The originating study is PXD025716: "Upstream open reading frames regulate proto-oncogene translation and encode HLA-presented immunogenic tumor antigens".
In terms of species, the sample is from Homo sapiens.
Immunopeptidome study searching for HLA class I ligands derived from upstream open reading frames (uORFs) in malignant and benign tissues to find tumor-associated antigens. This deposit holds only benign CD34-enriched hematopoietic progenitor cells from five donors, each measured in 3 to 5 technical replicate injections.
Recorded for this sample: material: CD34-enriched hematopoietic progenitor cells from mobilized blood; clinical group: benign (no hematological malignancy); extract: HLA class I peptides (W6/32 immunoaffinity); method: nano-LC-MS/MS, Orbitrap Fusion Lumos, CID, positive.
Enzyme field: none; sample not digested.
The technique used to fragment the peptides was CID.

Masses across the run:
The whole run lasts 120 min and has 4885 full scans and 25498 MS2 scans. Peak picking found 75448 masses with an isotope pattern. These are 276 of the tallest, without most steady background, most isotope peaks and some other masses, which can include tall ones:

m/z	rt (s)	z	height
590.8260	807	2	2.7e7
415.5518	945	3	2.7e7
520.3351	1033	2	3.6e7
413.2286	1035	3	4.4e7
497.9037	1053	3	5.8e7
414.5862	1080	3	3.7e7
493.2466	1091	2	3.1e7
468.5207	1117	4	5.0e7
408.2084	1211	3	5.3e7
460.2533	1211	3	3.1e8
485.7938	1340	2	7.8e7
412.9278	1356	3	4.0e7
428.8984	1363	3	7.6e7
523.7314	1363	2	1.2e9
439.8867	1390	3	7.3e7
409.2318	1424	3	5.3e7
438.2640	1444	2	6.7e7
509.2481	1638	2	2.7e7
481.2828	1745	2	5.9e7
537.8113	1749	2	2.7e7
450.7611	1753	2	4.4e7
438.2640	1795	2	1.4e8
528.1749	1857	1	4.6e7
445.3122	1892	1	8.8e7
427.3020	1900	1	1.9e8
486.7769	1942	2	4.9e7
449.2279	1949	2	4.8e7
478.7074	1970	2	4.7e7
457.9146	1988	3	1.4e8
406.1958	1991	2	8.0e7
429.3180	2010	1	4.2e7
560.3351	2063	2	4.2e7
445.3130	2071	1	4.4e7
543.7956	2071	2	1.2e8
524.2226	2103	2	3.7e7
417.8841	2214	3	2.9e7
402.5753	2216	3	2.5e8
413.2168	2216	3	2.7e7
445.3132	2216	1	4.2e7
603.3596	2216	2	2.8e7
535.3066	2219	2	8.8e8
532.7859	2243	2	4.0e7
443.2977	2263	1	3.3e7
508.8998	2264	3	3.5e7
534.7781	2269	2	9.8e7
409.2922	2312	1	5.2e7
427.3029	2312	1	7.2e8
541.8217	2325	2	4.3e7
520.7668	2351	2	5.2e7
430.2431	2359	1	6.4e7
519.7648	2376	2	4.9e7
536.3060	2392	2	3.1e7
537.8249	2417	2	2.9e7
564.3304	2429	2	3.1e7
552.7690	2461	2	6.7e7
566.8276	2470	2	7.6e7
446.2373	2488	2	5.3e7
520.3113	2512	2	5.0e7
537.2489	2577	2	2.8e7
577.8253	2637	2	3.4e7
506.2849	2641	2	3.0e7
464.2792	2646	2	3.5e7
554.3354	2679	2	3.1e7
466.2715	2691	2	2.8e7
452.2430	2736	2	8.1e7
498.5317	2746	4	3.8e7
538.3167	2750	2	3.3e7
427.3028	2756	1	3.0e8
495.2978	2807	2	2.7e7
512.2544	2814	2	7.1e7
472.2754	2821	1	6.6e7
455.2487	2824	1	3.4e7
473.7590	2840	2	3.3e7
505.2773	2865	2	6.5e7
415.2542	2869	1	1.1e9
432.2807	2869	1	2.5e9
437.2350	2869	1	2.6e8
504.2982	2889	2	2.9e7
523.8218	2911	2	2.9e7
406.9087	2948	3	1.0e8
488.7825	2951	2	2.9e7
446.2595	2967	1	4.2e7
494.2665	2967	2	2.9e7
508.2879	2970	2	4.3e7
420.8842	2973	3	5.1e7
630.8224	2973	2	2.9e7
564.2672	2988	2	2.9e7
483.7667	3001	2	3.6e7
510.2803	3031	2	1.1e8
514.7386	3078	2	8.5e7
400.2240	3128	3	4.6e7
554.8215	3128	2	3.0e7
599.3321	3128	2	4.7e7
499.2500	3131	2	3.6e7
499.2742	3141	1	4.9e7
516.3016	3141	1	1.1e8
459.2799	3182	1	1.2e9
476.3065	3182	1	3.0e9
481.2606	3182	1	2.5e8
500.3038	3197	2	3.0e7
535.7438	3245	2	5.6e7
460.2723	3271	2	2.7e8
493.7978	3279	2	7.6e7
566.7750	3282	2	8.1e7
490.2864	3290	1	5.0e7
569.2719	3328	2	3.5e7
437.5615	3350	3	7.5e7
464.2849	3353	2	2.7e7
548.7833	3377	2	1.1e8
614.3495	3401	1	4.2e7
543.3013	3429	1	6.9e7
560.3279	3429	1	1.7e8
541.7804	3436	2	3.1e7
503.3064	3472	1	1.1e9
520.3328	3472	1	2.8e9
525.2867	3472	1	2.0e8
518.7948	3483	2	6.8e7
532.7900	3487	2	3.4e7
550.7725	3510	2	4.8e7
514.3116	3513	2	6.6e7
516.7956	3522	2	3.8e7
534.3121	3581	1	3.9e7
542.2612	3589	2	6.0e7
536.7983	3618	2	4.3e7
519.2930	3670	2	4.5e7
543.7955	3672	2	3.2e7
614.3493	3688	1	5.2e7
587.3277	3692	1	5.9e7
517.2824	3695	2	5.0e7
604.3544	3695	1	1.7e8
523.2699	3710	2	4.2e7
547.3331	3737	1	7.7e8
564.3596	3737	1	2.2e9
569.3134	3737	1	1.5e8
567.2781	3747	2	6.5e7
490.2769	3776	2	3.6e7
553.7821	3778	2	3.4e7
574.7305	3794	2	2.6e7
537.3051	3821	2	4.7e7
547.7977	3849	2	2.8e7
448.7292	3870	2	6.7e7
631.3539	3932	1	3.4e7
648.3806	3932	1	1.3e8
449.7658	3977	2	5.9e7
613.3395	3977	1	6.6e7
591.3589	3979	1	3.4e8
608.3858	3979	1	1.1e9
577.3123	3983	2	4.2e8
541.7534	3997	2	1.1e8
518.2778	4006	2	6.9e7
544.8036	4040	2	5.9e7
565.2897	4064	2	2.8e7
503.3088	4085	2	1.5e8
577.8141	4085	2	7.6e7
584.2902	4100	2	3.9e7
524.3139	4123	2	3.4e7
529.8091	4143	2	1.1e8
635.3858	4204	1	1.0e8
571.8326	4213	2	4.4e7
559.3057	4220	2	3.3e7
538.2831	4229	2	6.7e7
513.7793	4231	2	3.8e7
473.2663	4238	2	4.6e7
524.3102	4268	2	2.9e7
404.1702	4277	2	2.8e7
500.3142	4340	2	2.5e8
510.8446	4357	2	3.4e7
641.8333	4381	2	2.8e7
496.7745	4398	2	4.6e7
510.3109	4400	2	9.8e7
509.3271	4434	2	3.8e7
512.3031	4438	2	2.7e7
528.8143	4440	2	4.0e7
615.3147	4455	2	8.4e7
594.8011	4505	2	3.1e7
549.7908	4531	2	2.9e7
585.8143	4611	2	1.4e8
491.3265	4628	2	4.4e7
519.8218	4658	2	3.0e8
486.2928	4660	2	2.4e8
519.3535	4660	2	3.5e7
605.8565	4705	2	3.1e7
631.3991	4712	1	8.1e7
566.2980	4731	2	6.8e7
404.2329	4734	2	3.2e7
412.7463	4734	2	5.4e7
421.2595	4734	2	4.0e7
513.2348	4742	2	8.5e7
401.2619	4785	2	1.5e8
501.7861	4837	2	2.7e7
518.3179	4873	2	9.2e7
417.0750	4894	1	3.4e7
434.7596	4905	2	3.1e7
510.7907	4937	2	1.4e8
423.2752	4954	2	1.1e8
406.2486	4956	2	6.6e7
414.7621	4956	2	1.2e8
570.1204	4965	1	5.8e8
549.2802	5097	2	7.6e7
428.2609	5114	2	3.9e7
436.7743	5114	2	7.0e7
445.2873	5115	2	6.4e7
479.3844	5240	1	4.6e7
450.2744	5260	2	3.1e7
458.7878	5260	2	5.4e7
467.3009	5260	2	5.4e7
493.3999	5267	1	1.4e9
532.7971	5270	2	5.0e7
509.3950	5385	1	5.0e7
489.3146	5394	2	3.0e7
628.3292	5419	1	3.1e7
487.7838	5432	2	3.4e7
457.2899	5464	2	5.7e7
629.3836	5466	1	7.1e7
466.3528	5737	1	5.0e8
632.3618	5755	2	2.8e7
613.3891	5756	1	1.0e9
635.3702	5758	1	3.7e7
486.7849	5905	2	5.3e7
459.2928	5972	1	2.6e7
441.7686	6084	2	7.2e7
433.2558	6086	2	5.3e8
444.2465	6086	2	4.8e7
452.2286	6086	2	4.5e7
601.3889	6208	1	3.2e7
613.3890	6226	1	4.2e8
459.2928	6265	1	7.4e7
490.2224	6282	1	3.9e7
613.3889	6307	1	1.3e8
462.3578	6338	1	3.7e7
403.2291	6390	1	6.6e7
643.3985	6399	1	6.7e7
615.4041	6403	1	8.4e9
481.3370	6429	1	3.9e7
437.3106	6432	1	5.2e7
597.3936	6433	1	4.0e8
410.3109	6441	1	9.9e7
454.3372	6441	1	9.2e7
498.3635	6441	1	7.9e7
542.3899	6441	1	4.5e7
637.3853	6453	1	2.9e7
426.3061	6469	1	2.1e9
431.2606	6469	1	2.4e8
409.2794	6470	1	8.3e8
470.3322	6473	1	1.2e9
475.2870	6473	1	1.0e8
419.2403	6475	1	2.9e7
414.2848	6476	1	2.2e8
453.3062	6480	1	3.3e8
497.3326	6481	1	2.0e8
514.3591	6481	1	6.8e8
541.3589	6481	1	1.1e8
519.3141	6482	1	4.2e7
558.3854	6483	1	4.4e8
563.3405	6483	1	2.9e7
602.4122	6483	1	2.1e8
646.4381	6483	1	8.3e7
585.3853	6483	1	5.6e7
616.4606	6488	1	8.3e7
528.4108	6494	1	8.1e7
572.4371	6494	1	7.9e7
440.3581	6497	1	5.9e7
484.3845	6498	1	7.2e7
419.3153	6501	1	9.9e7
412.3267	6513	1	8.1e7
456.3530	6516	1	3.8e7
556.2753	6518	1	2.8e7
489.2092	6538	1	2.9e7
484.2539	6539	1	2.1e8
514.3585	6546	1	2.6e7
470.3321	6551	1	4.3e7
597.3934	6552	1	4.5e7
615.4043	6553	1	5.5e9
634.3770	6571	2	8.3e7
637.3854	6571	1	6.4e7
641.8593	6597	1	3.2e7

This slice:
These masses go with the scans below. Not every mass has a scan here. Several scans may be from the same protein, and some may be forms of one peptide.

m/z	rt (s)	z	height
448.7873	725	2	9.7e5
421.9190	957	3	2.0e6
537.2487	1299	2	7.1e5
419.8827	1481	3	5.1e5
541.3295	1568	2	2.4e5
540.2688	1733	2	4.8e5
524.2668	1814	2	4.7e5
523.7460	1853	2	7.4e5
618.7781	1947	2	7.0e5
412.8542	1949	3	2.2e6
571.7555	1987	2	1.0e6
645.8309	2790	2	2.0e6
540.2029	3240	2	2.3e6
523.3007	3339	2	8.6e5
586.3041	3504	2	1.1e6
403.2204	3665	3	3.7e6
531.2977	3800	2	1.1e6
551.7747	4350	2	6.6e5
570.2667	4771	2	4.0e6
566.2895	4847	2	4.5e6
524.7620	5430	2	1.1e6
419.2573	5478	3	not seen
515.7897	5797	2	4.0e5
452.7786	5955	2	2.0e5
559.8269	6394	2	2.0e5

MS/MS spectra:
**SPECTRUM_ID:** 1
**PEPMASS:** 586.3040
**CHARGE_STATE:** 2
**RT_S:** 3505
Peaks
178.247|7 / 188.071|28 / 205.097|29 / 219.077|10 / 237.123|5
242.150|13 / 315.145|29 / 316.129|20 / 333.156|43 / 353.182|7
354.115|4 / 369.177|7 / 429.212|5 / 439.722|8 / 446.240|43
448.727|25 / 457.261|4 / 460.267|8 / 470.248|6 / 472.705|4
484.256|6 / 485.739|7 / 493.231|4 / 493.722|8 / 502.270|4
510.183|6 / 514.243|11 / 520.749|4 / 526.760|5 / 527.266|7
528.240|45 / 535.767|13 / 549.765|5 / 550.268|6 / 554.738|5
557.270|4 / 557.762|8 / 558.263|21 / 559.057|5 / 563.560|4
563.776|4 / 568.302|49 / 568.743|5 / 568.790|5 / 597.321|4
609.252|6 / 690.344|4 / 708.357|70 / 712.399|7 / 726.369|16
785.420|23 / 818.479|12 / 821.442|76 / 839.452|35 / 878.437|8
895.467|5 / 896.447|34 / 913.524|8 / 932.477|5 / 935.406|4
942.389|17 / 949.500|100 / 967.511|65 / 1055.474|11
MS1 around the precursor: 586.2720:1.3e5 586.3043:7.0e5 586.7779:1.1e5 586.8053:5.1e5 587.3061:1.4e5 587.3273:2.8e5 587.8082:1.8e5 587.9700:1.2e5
Call: EEKPIEIQW [99%]
Protein: Ribosome biogenesis protein BRX1 homolog (BRIX1, Q8TDN6)
Fragment matches: 205.097 y1, 242.150 int IQ, 315.145 y2-H2O, 316.129 y2-NH3, 333.156 y2, 369.177 b3-H2O, 429.212 y3-NH3, 446.240 y3, 457.261 y7++, 484.256 b8++, 557.270 y4-H2O, 597.321 b5, 708.357 b6-H2O, 726.369 b6, 785.420 y6, 821.442 b7-H2O, 839.452 b7, 913.524 y7, 949.500 b8-H2O, 967.511 b8

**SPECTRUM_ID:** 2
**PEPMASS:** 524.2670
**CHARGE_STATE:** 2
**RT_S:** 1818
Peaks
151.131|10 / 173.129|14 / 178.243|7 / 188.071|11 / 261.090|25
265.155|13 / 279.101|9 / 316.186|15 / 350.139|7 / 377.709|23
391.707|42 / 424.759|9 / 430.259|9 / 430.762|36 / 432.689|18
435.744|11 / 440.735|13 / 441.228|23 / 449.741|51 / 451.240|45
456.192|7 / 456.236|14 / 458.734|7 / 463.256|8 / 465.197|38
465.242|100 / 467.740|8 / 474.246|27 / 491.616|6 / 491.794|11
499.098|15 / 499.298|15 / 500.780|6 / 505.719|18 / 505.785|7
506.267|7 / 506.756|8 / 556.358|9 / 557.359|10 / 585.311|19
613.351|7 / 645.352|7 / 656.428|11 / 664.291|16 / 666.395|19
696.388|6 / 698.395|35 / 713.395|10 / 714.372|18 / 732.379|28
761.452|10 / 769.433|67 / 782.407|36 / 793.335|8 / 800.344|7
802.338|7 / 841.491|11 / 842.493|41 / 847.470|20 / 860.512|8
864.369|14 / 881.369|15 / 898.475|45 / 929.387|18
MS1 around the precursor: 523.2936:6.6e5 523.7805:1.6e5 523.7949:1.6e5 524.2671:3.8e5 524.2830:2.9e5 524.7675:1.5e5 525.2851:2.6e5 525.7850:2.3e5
Call: SVRQNLAEM [99%]
Protein: Nucleolar protein 16 (NOP16, Q9Y3C1)
Fragment matches: 261.090 y2-H2O, 279.101 y2, 350.139 y3, 440.735 b8-H2O++, 441.228 b8-NH3++, 449.741 b8++, 585.311 b5, 698.395 b6, 769.433 b7, 898.475 b8

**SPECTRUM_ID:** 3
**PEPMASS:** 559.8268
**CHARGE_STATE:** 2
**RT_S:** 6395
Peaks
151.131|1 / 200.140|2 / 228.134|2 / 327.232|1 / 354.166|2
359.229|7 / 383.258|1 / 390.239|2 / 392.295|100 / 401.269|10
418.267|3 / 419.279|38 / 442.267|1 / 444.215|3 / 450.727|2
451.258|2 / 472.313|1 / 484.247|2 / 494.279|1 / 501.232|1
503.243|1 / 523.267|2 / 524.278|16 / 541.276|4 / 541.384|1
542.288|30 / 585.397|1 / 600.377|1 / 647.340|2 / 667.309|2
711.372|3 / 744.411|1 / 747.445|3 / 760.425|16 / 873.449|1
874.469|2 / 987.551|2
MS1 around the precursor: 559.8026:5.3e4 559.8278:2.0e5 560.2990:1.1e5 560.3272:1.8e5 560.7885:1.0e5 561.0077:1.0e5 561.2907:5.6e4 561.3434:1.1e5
Call: EYLQLLNLL [90%]
Protein: Interferon-induced helicase C domain-containing protein 1 (IFIH1, Q9BYX4)
Fragment matches: 359.229 y3, 472.313 y4, 585.397 y5, 647.340 b5, 760.425 b6, 874.469 b7, 987.551 b8

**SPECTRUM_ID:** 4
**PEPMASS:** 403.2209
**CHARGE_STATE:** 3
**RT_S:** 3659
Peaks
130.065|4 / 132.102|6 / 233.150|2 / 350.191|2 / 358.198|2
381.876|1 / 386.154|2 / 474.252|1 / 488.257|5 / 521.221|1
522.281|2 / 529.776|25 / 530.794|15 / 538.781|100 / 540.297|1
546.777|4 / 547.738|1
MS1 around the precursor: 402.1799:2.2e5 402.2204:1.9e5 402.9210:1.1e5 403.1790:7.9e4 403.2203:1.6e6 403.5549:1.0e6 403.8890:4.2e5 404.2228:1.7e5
Call: KRLDFEWTL [90%]
Protein: Polyunsaturated fatty acid lipoxygenase ALOX12 (ALOX12, P18054)
Fragment matches: 132.102 y1, 233.150 y2, 488.257 b7++, 529.776 b8-H2O++, 538.781 b8++

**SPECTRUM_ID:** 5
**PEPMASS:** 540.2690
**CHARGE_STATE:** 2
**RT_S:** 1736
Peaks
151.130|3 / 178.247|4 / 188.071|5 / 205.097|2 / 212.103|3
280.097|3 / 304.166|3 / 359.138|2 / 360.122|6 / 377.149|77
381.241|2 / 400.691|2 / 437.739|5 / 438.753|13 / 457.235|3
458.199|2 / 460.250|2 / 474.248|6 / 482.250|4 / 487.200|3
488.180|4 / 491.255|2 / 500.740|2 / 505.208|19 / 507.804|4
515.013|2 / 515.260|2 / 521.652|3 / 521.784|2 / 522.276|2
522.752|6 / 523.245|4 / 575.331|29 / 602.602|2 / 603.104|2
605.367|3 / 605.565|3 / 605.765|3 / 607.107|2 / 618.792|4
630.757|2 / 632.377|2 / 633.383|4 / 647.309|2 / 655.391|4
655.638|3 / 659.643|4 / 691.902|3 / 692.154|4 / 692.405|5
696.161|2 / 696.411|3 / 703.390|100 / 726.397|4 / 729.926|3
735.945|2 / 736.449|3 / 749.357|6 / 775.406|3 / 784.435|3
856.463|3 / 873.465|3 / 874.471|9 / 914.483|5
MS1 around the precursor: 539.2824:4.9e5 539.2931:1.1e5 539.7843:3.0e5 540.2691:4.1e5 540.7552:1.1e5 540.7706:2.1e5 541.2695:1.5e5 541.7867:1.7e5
Call: GRTFIQPNM[Oxidation] [99%]
Protein: Amidophosphoribosyltransferase (PPAT, Q06203)
Fragment matches: 212.103 int PN, 280.097 y2, 359.138 y3-H2O, 360.122 y3-NH3, 377.149 y3, 487.200 y4-H2O, 488.180 y4-NH3, 505.208 y4, 575.331 b5, 703.390 b6, 914.483 b8

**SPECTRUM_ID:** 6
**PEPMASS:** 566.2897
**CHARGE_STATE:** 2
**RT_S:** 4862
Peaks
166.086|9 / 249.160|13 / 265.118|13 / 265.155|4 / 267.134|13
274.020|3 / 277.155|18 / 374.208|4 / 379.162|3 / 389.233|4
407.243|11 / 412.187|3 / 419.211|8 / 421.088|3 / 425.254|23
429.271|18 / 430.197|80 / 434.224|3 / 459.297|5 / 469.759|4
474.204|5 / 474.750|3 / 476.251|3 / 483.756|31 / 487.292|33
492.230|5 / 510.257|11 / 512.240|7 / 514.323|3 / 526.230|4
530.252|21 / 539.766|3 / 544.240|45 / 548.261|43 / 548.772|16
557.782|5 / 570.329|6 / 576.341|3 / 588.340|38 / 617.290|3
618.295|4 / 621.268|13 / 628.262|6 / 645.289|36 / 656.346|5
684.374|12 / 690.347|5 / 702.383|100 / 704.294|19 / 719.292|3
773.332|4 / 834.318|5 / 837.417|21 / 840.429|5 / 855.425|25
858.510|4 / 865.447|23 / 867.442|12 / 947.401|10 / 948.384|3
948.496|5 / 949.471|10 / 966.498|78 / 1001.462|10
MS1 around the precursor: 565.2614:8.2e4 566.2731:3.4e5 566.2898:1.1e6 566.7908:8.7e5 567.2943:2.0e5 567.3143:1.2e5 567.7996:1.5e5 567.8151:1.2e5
Call: LYPLTNYTF [99%]
Protein: Cleavage and polyadenylation specificity factor subunit 5 (NUDT21, O43809)
Fragment matches: 166.086 y1, 249.160 a2, 265.118 int YT, 267.134 y2, 277.155 b2, 374.208 b3, 379.162 int TNY, 412.187 y3-H2O, 430.197 y3, 459.297 a4, 487.292 b4, 526.230 y4-H2O, 544.240 y4, 557.782 precursor-NH3++, 570.329 b5-H2O, 588.340 b5, 628.262 y5-NH3, 645.289 y5, 684.374 b6-H2O, 690.347 int PLTNYT, 702.383 b6, 837.417 y7-H2O, 855.425 y7, 865.447 b7, 949.471 b8-NH3, 966.498 b8, 1001.462 y8-NH3

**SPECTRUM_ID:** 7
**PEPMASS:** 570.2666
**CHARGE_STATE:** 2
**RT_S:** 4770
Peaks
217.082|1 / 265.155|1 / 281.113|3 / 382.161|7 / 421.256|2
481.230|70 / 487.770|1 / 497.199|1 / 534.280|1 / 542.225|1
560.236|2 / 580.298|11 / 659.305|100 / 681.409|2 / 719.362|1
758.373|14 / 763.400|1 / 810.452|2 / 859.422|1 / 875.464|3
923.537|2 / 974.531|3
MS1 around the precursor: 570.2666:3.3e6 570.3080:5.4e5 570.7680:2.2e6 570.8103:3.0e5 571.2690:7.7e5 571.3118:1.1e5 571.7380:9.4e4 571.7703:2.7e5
Call: AEPDFVVTDF [90%]
Protein: Ubiquitin-like modifier-activating enzyme 1 (UBA1, P22314)
Fragment matches: 281.113 y2, 382.161 y3, 481.230 y4, 542.225 b5-H2O, 560.236 b5, 580.298 y5, 659.305 b6, 758.373 b7, 859.422 b8
Apparently also in the isolation window: SEIELFRVF, charge 2, m/z 570.31; its peaks: 217.082 b2, 265.155 y2, 421.256 y3, 681.409 y5, 719.362 b6, 810.452 y6, 875.464 b7, 923.537 y7, 974.531 b8

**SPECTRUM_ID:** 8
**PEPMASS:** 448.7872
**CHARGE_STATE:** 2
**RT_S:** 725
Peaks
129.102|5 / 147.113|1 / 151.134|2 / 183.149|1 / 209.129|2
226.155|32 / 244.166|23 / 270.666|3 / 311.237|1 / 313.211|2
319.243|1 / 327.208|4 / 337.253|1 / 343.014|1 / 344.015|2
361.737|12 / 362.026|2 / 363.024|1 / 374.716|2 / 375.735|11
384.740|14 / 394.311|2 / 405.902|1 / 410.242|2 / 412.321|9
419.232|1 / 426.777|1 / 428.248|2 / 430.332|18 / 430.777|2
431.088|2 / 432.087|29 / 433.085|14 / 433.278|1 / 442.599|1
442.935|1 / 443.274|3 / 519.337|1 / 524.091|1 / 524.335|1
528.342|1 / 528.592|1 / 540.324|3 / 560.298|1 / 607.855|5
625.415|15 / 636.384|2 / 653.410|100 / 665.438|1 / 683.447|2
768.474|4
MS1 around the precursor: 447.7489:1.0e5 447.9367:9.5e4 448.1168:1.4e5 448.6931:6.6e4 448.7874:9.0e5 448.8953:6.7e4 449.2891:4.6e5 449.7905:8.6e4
Call: GRTKPIPK [99%]
Protein: Signal recognition particle 14 kDa protein (SRP14, P37108)
Fragment matches: 129.102 y1-H2O, 147.113 y1, 226.155 y2-H2O, 244.166 y2, 270.666 b5++, 327.208 b6++, 375.735 b7++, 443.274 b4, 540.324 b5, 625.415 a6, 636.384 b6-NH3, 653.410 b6, 665.438 y6-H2O, 683.447 y6

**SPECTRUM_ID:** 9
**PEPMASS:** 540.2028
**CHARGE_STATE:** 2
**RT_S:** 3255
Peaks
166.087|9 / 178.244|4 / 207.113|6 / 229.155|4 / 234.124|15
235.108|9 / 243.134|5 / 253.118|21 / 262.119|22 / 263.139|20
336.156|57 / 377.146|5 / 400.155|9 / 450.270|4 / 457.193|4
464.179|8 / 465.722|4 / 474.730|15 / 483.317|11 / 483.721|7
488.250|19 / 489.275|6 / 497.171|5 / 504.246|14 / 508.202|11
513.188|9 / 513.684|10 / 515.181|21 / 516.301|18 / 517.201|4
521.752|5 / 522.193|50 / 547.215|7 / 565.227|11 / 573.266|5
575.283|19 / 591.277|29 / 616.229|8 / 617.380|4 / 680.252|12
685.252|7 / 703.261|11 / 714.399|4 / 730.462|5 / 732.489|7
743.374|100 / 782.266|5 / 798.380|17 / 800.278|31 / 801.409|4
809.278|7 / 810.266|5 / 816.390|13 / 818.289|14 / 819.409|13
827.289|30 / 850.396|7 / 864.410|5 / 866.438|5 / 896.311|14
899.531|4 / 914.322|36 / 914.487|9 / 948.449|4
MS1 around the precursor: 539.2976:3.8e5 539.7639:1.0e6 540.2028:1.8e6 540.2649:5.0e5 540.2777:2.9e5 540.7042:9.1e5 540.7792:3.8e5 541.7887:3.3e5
Call: NFDSTDM[Oxidation]SF [99%]
Protein: Protein HIDE1 (HIDE1, A8MVS5)
Fragment matches: 166.087 y1, 234.124 a2, 235.108 y2-H2O, 253.118 y2, 262.119 b2, 377.146 b3, 400.155 y3, 464.179 b4, 497.171 y4-H2O, 508.202 precursor-CH4SO++, 515.181 y4, 547.215 b5-H2O, 565.227 b5, 616.229 y5, 680.252 b6, 685.252 y6-H2O, 703.261 y6, 800.278 y7-H2O, 809.278 b7-H2O, 810.266 b7-NH3, 818.289 y7, 827.289 b7, 896.311 b8-H2O, 914.322 b8
Apparently also in the isolation window: AYTPASPQPF, charge 2, m/z 539.76; its peaks: 263.139 y2, 336.156 b3, 488.250 y4, 504.246 b5, 575.283 y5, 591.277 b6, 743.374 y7, 816.390 b8

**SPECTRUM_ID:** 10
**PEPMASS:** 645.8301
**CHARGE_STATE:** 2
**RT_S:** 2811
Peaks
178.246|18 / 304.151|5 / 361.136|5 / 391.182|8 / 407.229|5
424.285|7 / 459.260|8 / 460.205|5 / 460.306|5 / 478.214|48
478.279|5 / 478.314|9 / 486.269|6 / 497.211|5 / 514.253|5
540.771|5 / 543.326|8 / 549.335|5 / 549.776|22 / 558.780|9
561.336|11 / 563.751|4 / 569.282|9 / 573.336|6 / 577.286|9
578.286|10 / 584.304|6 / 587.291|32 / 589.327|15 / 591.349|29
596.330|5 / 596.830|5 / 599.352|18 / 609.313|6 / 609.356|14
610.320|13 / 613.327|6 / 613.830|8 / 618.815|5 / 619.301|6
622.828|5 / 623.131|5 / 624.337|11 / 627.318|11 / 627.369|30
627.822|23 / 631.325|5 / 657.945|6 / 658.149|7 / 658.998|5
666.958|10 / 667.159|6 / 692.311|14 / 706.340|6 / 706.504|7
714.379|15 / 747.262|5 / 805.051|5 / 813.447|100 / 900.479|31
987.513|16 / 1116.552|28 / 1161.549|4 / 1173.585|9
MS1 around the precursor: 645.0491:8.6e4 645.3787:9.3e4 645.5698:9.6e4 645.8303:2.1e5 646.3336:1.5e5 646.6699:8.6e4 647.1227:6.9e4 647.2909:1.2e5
Call: RLSEIDVSSEGV [99%]
Protein: EF-hand domain-containing protein D2 (EFHD2, Q96C19)
Fragment matches: 304.151 y3, 361.136 int SSEG, 391.182 y4, 407.229 b7++, 460.205 y5-H2O, 478.214 y5, 486.269 b4, 549.776 b10-H2O++, 558.780 b10++, 577.286 y6, 578.286 b11-H2O++, 587.291 b11++, 599.352 b5, 692.311 y7, 714.379 b6, 813.447 b7, 900.479 b8, 987.513 b9, 1116.552 b10, 1173.585 b11

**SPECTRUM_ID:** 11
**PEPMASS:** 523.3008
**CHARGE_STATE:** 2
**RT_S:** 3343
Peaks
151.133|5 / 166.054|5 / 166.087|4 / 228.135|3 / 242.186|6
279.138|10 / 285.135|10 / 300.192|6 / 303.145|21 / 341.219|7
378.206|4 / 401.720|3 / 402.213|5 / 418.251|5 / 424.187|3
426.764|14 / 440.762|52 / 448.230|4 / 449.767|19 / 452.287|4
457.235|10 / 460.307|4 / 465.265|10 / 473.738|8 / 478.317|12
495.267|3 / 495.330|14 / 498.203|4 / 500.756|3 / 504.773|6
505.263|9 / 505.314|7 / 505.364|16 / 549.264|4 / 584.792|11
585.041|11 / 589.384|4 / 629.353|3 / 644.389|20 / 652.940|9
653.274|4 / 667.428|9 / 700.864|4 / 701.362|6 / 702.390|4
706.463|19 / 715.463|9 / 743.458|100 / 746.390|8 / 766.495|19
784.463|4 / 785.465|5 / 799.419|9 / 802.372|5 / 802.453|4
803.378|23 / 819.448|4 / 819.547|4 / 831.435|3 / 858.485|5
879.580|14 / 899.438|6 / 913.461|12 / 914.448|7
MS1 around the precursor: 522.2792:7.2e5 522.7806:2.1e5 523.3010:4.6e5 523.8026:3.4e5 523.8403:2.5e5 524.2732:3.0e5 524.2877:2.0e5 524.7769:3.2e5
Call: GRLFAVVHF [90%]
Protein: Large ribosomal subunit protein bL21m (MRPL21, Q7Z2W9)
Fragment matches: 166.087 y1, 285.135 y2-H2O, 303.145 y2, 402.213 y3, 440.762 b8++, 644.389 b6, 715.463 a7, 743.458 b7

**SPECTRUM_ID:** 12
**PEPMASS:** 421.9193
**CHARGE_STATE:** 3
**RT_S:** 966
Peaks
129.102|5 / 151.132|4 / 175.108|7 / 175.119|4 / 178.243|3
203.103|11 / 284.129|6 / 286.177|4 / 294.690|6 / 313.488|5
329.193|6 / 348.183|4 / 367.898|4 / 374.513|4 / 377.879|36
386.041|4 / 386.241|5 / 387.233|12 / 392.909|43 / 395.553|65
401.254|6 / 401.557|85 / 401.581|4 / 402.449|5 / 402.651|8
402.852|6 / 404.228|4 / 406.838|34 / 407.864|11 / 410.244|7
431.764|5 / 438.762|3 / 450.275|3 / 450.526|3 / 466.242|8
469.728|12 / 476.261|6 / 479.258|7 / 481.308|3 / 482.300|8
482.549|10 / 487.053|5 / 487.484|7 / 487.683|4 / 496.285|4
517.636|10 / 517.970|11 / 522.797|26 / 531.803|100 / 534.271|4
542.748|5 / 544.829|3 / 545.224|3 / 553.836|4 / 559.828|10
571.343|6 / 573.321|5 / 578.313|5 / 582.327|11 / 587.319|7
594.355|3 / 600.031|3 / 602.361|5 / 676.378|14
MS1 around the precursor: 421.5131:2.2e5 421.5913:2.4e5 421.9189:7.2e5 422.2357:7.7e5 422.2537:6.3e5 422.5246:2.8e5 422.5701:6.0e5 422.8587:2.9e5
Call: no peptide assigned

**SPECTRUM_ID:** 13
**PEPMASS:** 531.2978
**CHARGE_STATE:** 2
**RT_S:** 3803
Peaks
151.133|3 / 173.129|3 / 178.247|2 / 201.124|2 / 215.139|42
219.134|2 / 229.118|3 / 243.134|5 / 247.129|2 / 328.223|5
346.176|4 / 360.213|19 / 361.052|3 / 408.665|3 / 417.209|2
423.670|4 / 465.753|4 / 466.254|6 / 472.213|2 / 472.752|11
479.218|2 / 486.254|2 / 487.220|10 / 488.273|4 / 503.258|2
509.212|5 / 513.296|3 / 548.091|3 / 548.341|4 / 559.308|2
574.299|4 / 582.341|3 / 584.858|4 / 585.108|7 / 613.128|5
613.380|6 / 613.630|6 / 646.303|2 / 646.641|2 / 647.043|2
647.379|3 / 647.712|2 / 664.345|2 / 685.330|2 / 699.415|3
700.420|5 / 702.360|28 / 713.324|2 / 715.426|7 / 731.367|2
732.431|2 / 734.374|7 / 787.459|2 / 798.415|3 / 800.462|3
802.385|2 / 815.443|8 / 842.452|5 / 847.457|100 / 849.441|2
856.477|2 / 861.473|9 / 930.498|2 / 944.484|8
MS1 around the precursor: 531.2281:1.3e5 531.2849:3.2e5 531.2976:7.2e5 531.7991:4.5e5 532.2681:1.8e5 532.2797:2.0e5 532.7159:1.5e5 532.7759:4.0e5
Call: SLEKFEIPV [99%]
Protein: Fatty acid CoA ligase Acsl3 (ACSL3, O95573)
Fragment matches: 173.129 a2, 201.124 b2, 215.139 y2, 243.134 int LE, 328.223 y3, 732.431 y6, 734.374 b6, 847.457 b7, 861.473 y7
Apparently also in the isolation window: FLNQAQIEV, charge 2, m/z 531.28; its peaks: 247.129 y2, 360.213 y3, 488.273 y4, 503.258 b4, 559.308 y5, 574.299 b5, 702.360 b6, 815.443 b7, 944.484 b8

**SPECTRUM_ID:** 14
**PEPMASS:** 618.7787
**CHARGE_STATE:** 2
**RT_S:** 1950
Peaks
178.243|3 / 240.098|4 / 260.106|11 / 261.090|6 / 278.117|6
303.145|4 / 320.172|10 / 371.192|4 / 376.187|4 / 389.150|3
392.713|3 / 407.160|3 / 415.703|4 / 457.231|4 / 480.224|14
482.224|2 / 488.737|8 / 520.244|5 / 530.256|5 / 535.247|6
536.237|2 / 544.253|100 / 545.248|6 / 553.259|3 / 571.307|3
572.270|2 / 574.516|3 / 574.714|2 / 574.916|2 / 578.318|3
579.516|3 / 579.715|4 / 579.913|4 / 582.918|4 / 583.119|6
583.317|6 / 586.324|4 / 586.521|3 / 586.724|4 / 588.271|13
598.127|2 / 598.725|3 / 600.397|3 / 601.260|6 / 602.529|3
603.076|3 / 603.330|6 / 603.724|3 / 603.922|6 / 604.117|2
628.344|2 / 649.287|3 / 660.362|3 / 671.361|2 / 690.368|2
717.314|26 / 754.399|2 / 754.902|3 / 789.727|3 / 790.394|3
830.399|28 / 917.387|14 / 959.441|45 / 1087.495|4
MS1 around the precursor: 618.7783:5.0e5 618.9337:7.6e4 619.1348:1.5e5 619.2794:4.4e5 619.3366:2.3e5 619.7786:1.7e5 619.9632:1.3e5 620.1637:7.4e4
Call: YRHMELEQM [99%]
Protein: Transcription factor PU.1 (SPI1, P17947)
Fragment matches: 260.106 y2-H2O, 261.090 y2-NH3, 278.117 y2, 303.145 b2-NH3, 320.172 b2, 371.192 int LEQ, 389.150 y3-H2O, 407.160 y3, 415.703 b6++, 457.231 b3, 480.224 b7++, 520.244 y4, 535.247 b8-H2O++, 544.253 b8++, 588.271 b4, 649.287 y5, 717.314 b5, 830.399 b6, 917.387 y7, 959.441 b7, 1087.495 b8

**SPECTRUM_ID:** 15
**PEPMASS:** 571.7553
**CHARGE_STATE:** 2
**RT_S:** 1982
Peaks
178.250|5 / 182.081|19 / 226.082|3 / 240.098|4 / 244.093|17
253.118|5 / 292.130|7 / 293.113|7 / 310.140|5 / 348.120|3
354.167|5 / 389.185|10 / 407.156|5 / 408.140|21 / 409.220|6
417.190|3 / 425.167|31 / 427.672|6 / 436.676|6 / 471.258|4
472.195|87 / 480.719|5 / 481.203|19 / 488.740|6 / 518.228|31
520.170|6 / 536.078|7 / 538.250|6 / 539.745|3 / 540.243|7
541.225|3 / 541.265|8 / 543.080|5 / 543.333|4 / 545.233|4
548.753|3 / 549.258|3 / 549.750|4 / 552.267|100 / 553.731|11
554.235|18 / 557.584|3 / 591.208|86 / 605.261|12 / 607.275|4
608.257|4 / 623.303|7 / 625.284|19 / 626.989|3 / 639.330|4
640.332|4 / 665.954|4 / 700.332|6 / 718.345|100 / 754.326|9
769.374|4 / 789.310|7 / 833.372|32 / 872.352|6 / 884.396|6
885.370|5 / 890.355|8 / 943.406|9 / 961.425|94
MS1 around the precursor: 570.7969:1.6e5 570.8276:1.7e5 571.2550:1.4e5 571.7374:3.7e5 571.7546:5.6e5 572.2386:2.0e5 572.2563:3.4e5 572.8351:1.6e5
Call: KEMESIDQY [99%]
Protein: Nucleolar and spindle-associated protein 1 (NUSAP1, Q9BXS6)
Fragment matches: 182.081 y1, 292.130 y2-H2O, 293.113 y2-NH3, 310.140 y2, 348.120 int MES, 389.185 b3, 407.156 y3-H2O, 408.140 y3-NH3, 417.190 b7++, 425.167 y3, 518.228 b4, 538.250 y4, 605.261 b5, 607.275 y5-H2O, 608.257 y5-NH3, 625.284 y5, 700.332 b6-H2O, 718.345 b6, 754.326 y6, 833.372 b7, 885.370 y7, 961.425 b8
Apparently also in the isolation window: NEM[Oxidation]EAPTTAY, charge 2, m/z 571.74; its peaks: 244.093 b2, 253.118 y2, 354.167 y3, 520.170 b4, 552.267 y5, 591.208 b5, 623.303 y6, 789.310 b7, 890.355 b8

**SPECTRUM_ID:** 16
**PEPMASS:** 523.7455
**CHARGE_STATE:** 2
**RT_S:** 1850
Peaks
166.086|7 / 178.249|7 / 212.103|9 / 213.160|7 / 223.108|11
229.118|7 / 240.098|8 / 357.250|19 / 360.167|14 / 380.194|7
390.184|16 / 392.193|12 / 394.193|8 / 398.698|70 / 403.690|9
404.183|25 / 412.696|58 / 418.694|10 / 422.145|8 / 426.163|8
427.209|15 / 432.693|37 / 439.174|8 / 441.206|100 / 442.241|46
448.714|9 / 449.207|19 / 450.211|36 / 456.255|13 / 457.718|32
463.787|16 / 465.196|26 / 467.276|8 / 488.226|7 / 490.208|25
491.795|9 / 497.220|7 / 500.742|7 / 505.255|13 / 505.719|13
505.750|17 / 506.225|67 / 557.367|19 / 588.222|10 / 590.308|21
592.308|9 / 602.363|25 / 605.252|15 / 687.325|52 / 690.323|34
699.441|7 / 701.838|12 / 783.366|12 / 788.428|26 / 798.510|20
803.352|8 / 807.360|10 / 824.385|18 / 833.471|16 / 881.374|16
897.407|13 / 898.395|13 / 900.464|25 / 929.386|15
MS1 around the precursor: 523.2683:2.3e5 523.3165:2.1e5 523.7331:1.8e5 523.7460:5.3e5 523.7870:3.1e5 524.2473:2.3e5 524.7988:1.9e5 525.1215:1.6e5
Call: GRLDMNHGF [99%]
Protein: UPF0561 protein C2orf68 (C2orf68, Q2NKX9)
Fragment matches: 166.086 y1, 223.108 y2, 360.167 y3, 403.690 b7-H2O++, 404.183 b7-NH3++, 412.696 b7++, 432.693 b8-NH3++, 441.206 b8++, 442.241 b4, 588.222 y5-NH3, 605.252 y5, 687.325 b6, 807.360 b7-NH3, 824.385 b7

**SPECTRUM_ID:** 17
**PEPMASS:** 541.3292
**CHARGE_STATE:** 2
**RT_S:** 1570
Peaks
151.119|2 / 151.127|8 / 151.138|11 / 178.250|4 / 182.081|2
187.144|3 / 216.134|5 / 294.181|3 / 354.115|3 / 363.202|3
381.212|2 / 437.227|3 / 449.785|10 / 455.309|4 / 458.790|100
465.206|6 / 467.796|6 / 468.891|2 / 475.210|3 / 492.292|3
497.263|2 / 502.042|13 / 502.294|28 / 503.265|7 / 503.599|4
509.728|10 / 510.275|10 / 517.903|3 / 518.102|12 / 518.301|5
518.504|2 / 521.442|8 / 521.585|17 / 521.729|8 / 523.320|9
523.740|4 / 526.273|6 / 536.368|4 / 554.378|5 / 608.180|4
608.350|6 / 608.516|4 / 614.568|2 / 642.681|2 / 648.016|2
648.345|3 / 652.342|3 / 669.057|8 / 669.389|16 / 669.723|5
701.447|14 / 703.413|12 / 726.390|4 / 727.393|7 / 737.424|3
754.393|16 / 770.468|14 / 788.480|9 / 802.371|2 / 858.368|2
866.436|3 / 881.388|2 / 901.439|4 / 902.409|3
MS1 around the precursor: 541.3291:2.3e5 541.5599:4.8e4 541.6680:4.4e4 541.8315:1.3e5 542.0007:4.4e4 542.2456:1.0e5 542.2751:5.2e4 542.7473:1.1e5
Call: ARVKVFSKF [99%]
Protein: Zinc finger protein 721 (ZNF721, Q8TF20)
Fragment matches: 294.181 y2, 363.202 y3-H2O, 381.212 y3, 449.785 b8-H2O++, 455.309 b4, 458.790 b8++, 510.275 y4-H2O, 536.368 b5-H2O, 554.378 b5, 701.447 b6, 770.468 b7-H2O, 788.480 b7

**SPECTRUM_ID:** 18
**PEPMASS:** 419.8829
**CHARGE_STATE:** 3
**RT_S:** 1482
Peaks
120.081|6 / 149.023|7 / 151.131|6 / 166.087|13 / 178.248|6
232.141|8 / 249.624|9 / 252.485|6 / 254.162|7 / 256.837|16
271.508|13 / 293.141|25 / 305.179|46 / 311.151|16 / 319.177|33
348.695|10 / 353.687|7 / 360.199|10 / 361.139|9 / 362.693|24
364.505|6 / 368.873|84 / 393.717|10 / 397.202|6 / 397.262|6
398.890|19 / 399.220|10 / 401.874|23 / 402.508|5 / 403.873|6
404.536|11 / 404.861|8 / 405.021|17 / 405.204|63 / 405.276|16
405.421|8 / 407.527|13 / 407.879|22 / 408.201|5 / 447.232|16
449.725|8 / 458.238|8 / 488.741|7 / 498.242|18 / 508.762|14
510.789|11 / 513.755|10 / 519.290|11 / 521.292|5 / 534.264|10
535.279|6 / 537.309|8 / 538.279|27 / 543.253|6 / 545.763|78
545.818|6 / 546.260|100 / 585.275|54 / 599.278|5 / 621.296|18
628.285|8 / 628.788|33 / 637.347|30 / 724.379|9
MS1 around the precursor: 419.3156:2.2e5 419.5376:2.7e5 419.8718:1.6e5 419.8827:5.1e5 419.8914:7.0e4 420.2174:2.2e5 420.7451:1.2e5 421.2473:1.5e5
Call: SRFFVSSSQGR [99%]
Protein: Basigin (BSG, P35613)
Fragment matches: 120.081 Imm-F, 232.141 y2, 311.151 y6++, 319.177 b5++, 353.687 b6-H2O++, 360.199 y3, 362.693 b6++, 397.202 b7-H2O++, 447.232 y4, 449.725 b8++, 513.755 b9++, 534.264 y5, 538.279 b4, 621.296 y6, 637.347 b5, 724.379 b6

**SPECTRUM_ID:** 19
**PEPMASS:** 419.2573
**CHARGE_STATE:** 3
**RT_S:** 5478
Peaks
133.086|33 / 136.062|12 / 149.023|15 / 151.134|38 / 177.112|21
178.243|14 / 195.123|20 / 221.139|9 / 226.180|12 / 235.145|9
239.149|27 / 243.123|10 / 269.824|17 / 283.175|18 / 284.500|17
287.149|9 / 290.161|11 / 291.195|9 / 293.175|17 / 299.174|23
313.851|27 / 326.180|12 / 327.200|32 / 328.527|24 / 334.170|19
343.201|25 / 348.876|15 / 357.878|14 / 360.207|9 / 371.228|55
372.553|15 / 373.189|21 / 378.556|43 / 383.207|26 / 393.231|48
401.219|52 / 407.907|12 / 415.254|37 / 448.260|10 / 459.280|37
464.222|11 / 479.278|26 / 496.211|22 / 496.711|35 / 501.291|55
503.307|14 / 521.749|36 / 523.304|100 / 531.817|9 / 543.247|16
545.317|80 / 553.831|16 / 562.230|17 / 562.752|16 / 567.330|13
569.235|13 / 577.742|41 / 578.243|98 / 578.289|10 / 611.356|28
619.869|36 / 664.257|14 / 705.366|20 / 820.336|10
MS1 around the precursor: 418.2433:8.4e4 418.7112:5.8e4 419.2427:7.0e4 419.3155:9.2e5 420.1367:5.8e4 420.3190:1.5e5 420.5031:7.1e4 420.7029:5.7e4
Call: unknown

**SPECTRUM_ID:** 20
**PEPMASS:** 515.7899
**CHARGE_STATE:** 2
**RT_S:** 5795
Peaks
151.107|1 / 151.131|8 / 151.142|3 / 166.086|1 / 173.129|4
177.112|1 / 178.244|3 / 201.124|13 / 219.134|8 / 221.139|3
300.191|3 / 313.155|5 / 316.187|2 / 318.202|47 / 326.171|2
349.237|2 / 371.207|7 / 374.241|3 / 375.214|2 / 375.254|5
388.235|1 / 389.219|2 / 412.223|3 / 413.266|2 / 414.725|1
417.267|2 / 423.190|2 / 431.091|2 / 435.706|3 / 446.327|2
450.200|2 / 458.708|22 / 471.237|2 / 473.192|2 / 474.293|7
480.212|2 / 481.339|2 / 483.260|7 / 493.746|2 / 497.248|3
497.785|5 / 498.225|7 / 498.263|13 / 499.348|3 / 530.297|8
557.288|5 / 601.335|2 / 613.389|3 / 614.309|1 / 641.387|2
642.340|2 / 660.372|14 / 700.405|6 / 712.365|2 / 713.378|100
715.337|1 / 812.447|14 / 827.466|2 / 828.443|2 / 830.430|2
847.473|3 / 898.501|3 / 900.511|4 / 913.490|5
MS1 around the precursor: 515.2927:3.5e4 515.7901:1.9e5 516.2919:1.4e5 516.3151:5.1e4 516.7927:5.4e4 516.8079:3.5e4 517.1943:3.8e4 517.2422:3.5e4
Call: ALWWGVVTV [99%]
Protein: Potassium voltage-gated channel subfamily KQT member 1 (KCNQ1, P51787)
Fragment matches: 201.124 y2-H2O, 219.134 y2, 300.191 y3-H2O, 318.202 y3, 371.207 b3, 417.267 y4, 474.293 y5, 557.288 b4, 614.309 b5, 660.372 y6, 713.378 b6, 812.447 b7, 828.443 y7-H2O, 913.490 b8

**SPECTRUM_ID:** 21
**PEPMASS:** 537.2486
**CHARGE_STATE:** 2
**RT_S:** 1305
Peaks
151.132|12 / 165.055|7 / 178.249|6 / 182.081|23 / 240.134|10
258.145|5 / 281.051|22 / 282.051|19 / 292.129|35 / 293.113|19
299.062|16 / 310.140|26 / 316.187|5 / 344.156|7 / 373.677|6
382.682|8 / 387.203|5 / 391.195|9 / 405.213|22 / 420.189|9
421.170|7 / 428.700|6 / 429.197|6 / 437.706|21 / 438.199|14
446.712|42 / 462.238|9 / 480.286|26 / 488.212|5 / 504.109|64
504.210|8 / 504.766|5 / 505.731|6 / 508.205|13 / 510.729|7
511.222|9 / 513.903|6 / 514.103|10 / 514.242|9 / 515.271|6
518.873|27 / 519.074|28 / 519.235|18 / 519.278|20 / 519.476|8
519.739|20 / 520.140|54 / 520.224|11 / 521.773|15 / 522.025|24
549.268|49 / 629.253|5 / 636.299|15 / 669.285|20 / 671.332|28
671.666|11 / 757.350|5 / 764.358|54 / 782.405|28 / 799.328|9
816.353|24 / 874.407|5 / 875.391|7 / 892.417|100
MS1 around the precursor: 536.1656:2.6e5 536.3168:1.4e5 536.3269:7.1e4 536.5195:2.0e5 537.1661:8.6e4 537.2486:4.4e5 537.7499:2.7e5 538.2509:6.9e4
Call: KEFGSSQQY [99%]
Protein: Protein phosphatase Slingshot homolog 2 (SSH2, Q76I76)
Fragment matches: 182.081 y1, 240.134 b2-H2O, 258.145 b2, 292.129 y2-H2O, 293.113 y2-NH3, 310.140 y2, 344.156 int SQQ, 373.677 b7-H2O++, 382.682 b7++, 387.203 b3-H2O, 405.213 b3, 420.189 y3-H2O, 421.170 y3-NH3, 437.706 b8-H2O++, 438.199 y3, 446.712 b8++, 462.238 b4, 508.205 y4-NH3, 549.268 b5, 636.299 b6, 669.285 y6, 764.358 b7, 799.328 y7-NH3, 816.353 y7, 874.407 b8-H2O, 875.391 b8-NH3, 892.417 b8

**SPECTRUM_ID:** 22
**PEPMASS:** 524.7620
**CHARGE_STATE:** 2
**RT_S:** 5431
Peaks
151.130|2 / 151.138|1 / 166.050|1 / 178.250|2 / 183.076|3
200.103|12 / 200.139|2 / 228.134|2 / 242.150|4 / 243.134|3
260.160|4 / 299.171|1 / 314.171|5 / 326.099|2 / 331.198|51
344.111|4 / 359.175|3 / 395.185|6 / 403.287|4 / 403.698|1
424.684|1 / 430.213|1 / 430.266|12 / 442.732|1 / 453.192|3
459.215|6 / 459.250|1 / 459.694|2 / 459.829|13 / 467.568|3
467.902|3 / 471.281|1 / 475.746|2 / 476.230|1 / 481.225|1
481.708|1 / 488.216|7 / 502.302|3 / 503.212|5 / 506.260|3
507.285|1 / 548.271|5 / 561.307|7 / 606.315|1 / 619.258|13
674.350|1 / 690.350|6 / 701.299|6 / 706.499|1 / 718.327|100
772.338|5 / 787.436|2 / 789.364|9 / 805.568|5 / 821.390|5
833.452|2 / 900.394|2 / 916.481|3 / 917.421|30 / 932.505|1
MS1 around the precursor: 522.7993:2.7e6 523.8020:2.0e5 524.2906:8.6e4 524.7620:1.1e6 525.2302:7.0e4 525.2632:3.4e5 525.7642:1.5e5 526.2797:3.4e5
Call: NLMEMVAQL [99%]
Protein: Chromodomain-helicase-DNA-binding protein 7 (CHD7, Q9P2D1)
Fragment matches: 200.103 int AQ, 200.139 a2, 228.134 b2, 242.150 y2-H2O, 243.134 y2-NH3, 260.160 y2, 299.171 int VAQ, 314.171 y3-NH3, 331.198 y3, 359.175 b3, 430.213 int MVAQ, 430.266 y4, 488.216 b4, 561.307 y5, 619.258 b5, 690.350 y6, 701.299 b6-NH3, 718.327 b6, 772.338 b7-NH3, 789.364 b7, 821.390 y7, 900.394 b8-NH3, 917.421 b8

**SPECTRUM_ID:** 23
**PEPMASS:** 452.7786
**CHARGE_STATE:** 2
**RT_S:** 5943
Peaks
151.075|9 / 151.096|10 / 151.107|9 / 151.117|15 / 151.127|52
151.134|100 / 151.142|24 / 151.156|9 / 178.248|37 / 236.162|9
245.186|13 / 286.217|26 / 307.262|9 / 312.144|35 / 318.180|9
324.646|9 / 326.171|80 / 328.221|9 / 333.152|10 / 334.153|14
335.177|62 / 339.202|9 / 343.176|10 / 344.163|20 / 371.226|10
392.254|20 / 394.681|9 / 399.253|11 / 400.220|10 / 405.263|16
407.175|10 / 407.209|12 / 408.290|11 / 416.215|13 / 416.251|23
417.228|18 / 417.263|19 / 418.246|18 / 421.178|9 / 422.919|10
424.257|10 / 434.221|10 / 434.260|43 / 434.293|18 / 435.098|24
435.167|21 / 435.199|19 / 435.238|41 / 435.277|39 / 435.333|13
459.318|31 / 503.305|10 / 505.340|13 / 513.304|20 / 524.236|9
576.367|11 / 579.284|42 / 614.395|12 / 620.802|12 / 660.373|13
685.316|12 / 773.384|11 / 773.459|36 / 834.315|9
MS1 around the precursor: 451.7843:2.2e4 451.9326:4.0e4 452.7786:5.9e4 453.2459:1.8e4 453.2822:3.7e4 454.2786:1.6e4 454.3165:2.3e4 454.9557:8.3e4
Call: SLAGALFLL [50%] or AKEAIFIL [15%] or AASLGIFLL [10%] or NITAIFIL [5%]
More than one sequence is compatible with the scan.
Protein: Protein HIDE1 (HIDE1, A8MVS5), if the peptide is right
Fragment matches (best match): 245.186 y2, 392.254 y3, 400.220 b5, 505.340 y4, 513.304 b6, 660.373 b7, 773.459 b8

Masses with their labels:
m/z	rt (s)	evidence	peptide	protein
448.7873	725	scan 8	GRTKPIPK	SRP14
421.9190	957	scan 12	unassigned	-
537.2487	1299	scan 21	KEFGSSQQY	SSH2
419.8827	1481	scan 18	SRFFVSSSQGR	BSG
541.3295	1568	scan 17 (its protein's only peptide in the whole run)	ARVKVFSKF	ZNF721 (rests on one peptide)
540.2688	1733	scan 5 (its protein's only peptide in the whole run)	GRTFIQPNM[Oxidation]	PPAT (rests on one peptide)
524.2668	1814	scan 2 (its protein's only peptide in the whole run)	SVRQNLAEM	NOP16 (rests on one peptide)
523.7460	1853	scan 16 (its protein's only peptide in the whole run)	GRLDMNHGF	C2orf68 (rests on one peptide)
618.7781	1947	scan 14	YRHMELEQM	SPI1
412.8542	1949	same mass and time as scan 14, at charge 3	YRHMELEQM	SPI1
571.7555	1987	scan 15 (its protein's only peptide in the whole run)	KEMESIDQY	NUSAP1 (rests on one peptide)
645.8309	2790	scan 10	RLSEIDVSSEGV	EFHD2
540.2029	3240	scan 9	NFDSTDM[Oxidation]SF	HIDE1
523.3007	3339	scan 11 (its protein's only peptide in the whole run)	GRLFAVVHF	MRPL21 (rests on one peptide)
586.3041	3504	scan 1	EEKPIEIQW	BRIX1
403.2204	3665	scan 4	KRLDFEWTL	ALOX12
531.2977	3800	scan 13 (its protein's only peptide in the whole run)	SLEKFEIPV	ACSL3 (rests on one peptide)
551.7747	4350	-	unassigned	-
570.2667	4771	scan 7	AEPDFVVTDF	UBA1
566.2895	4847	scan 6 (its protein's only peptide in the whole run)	LYPLTNYTF	NUDT21 (rests on one peptide)
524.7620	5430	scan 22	NLMEMVAQL	CHD7
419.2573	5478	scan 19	unassigned	-
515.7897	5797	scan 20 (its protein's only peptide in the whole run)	ALWWGVVTV	KCNQ1 (rests on one peptide)
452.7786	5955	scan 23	SLAGALFLL (uncertain)	HIDE1, if the peptide is right
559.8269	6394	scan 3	EYLQLLNLL	IFIH1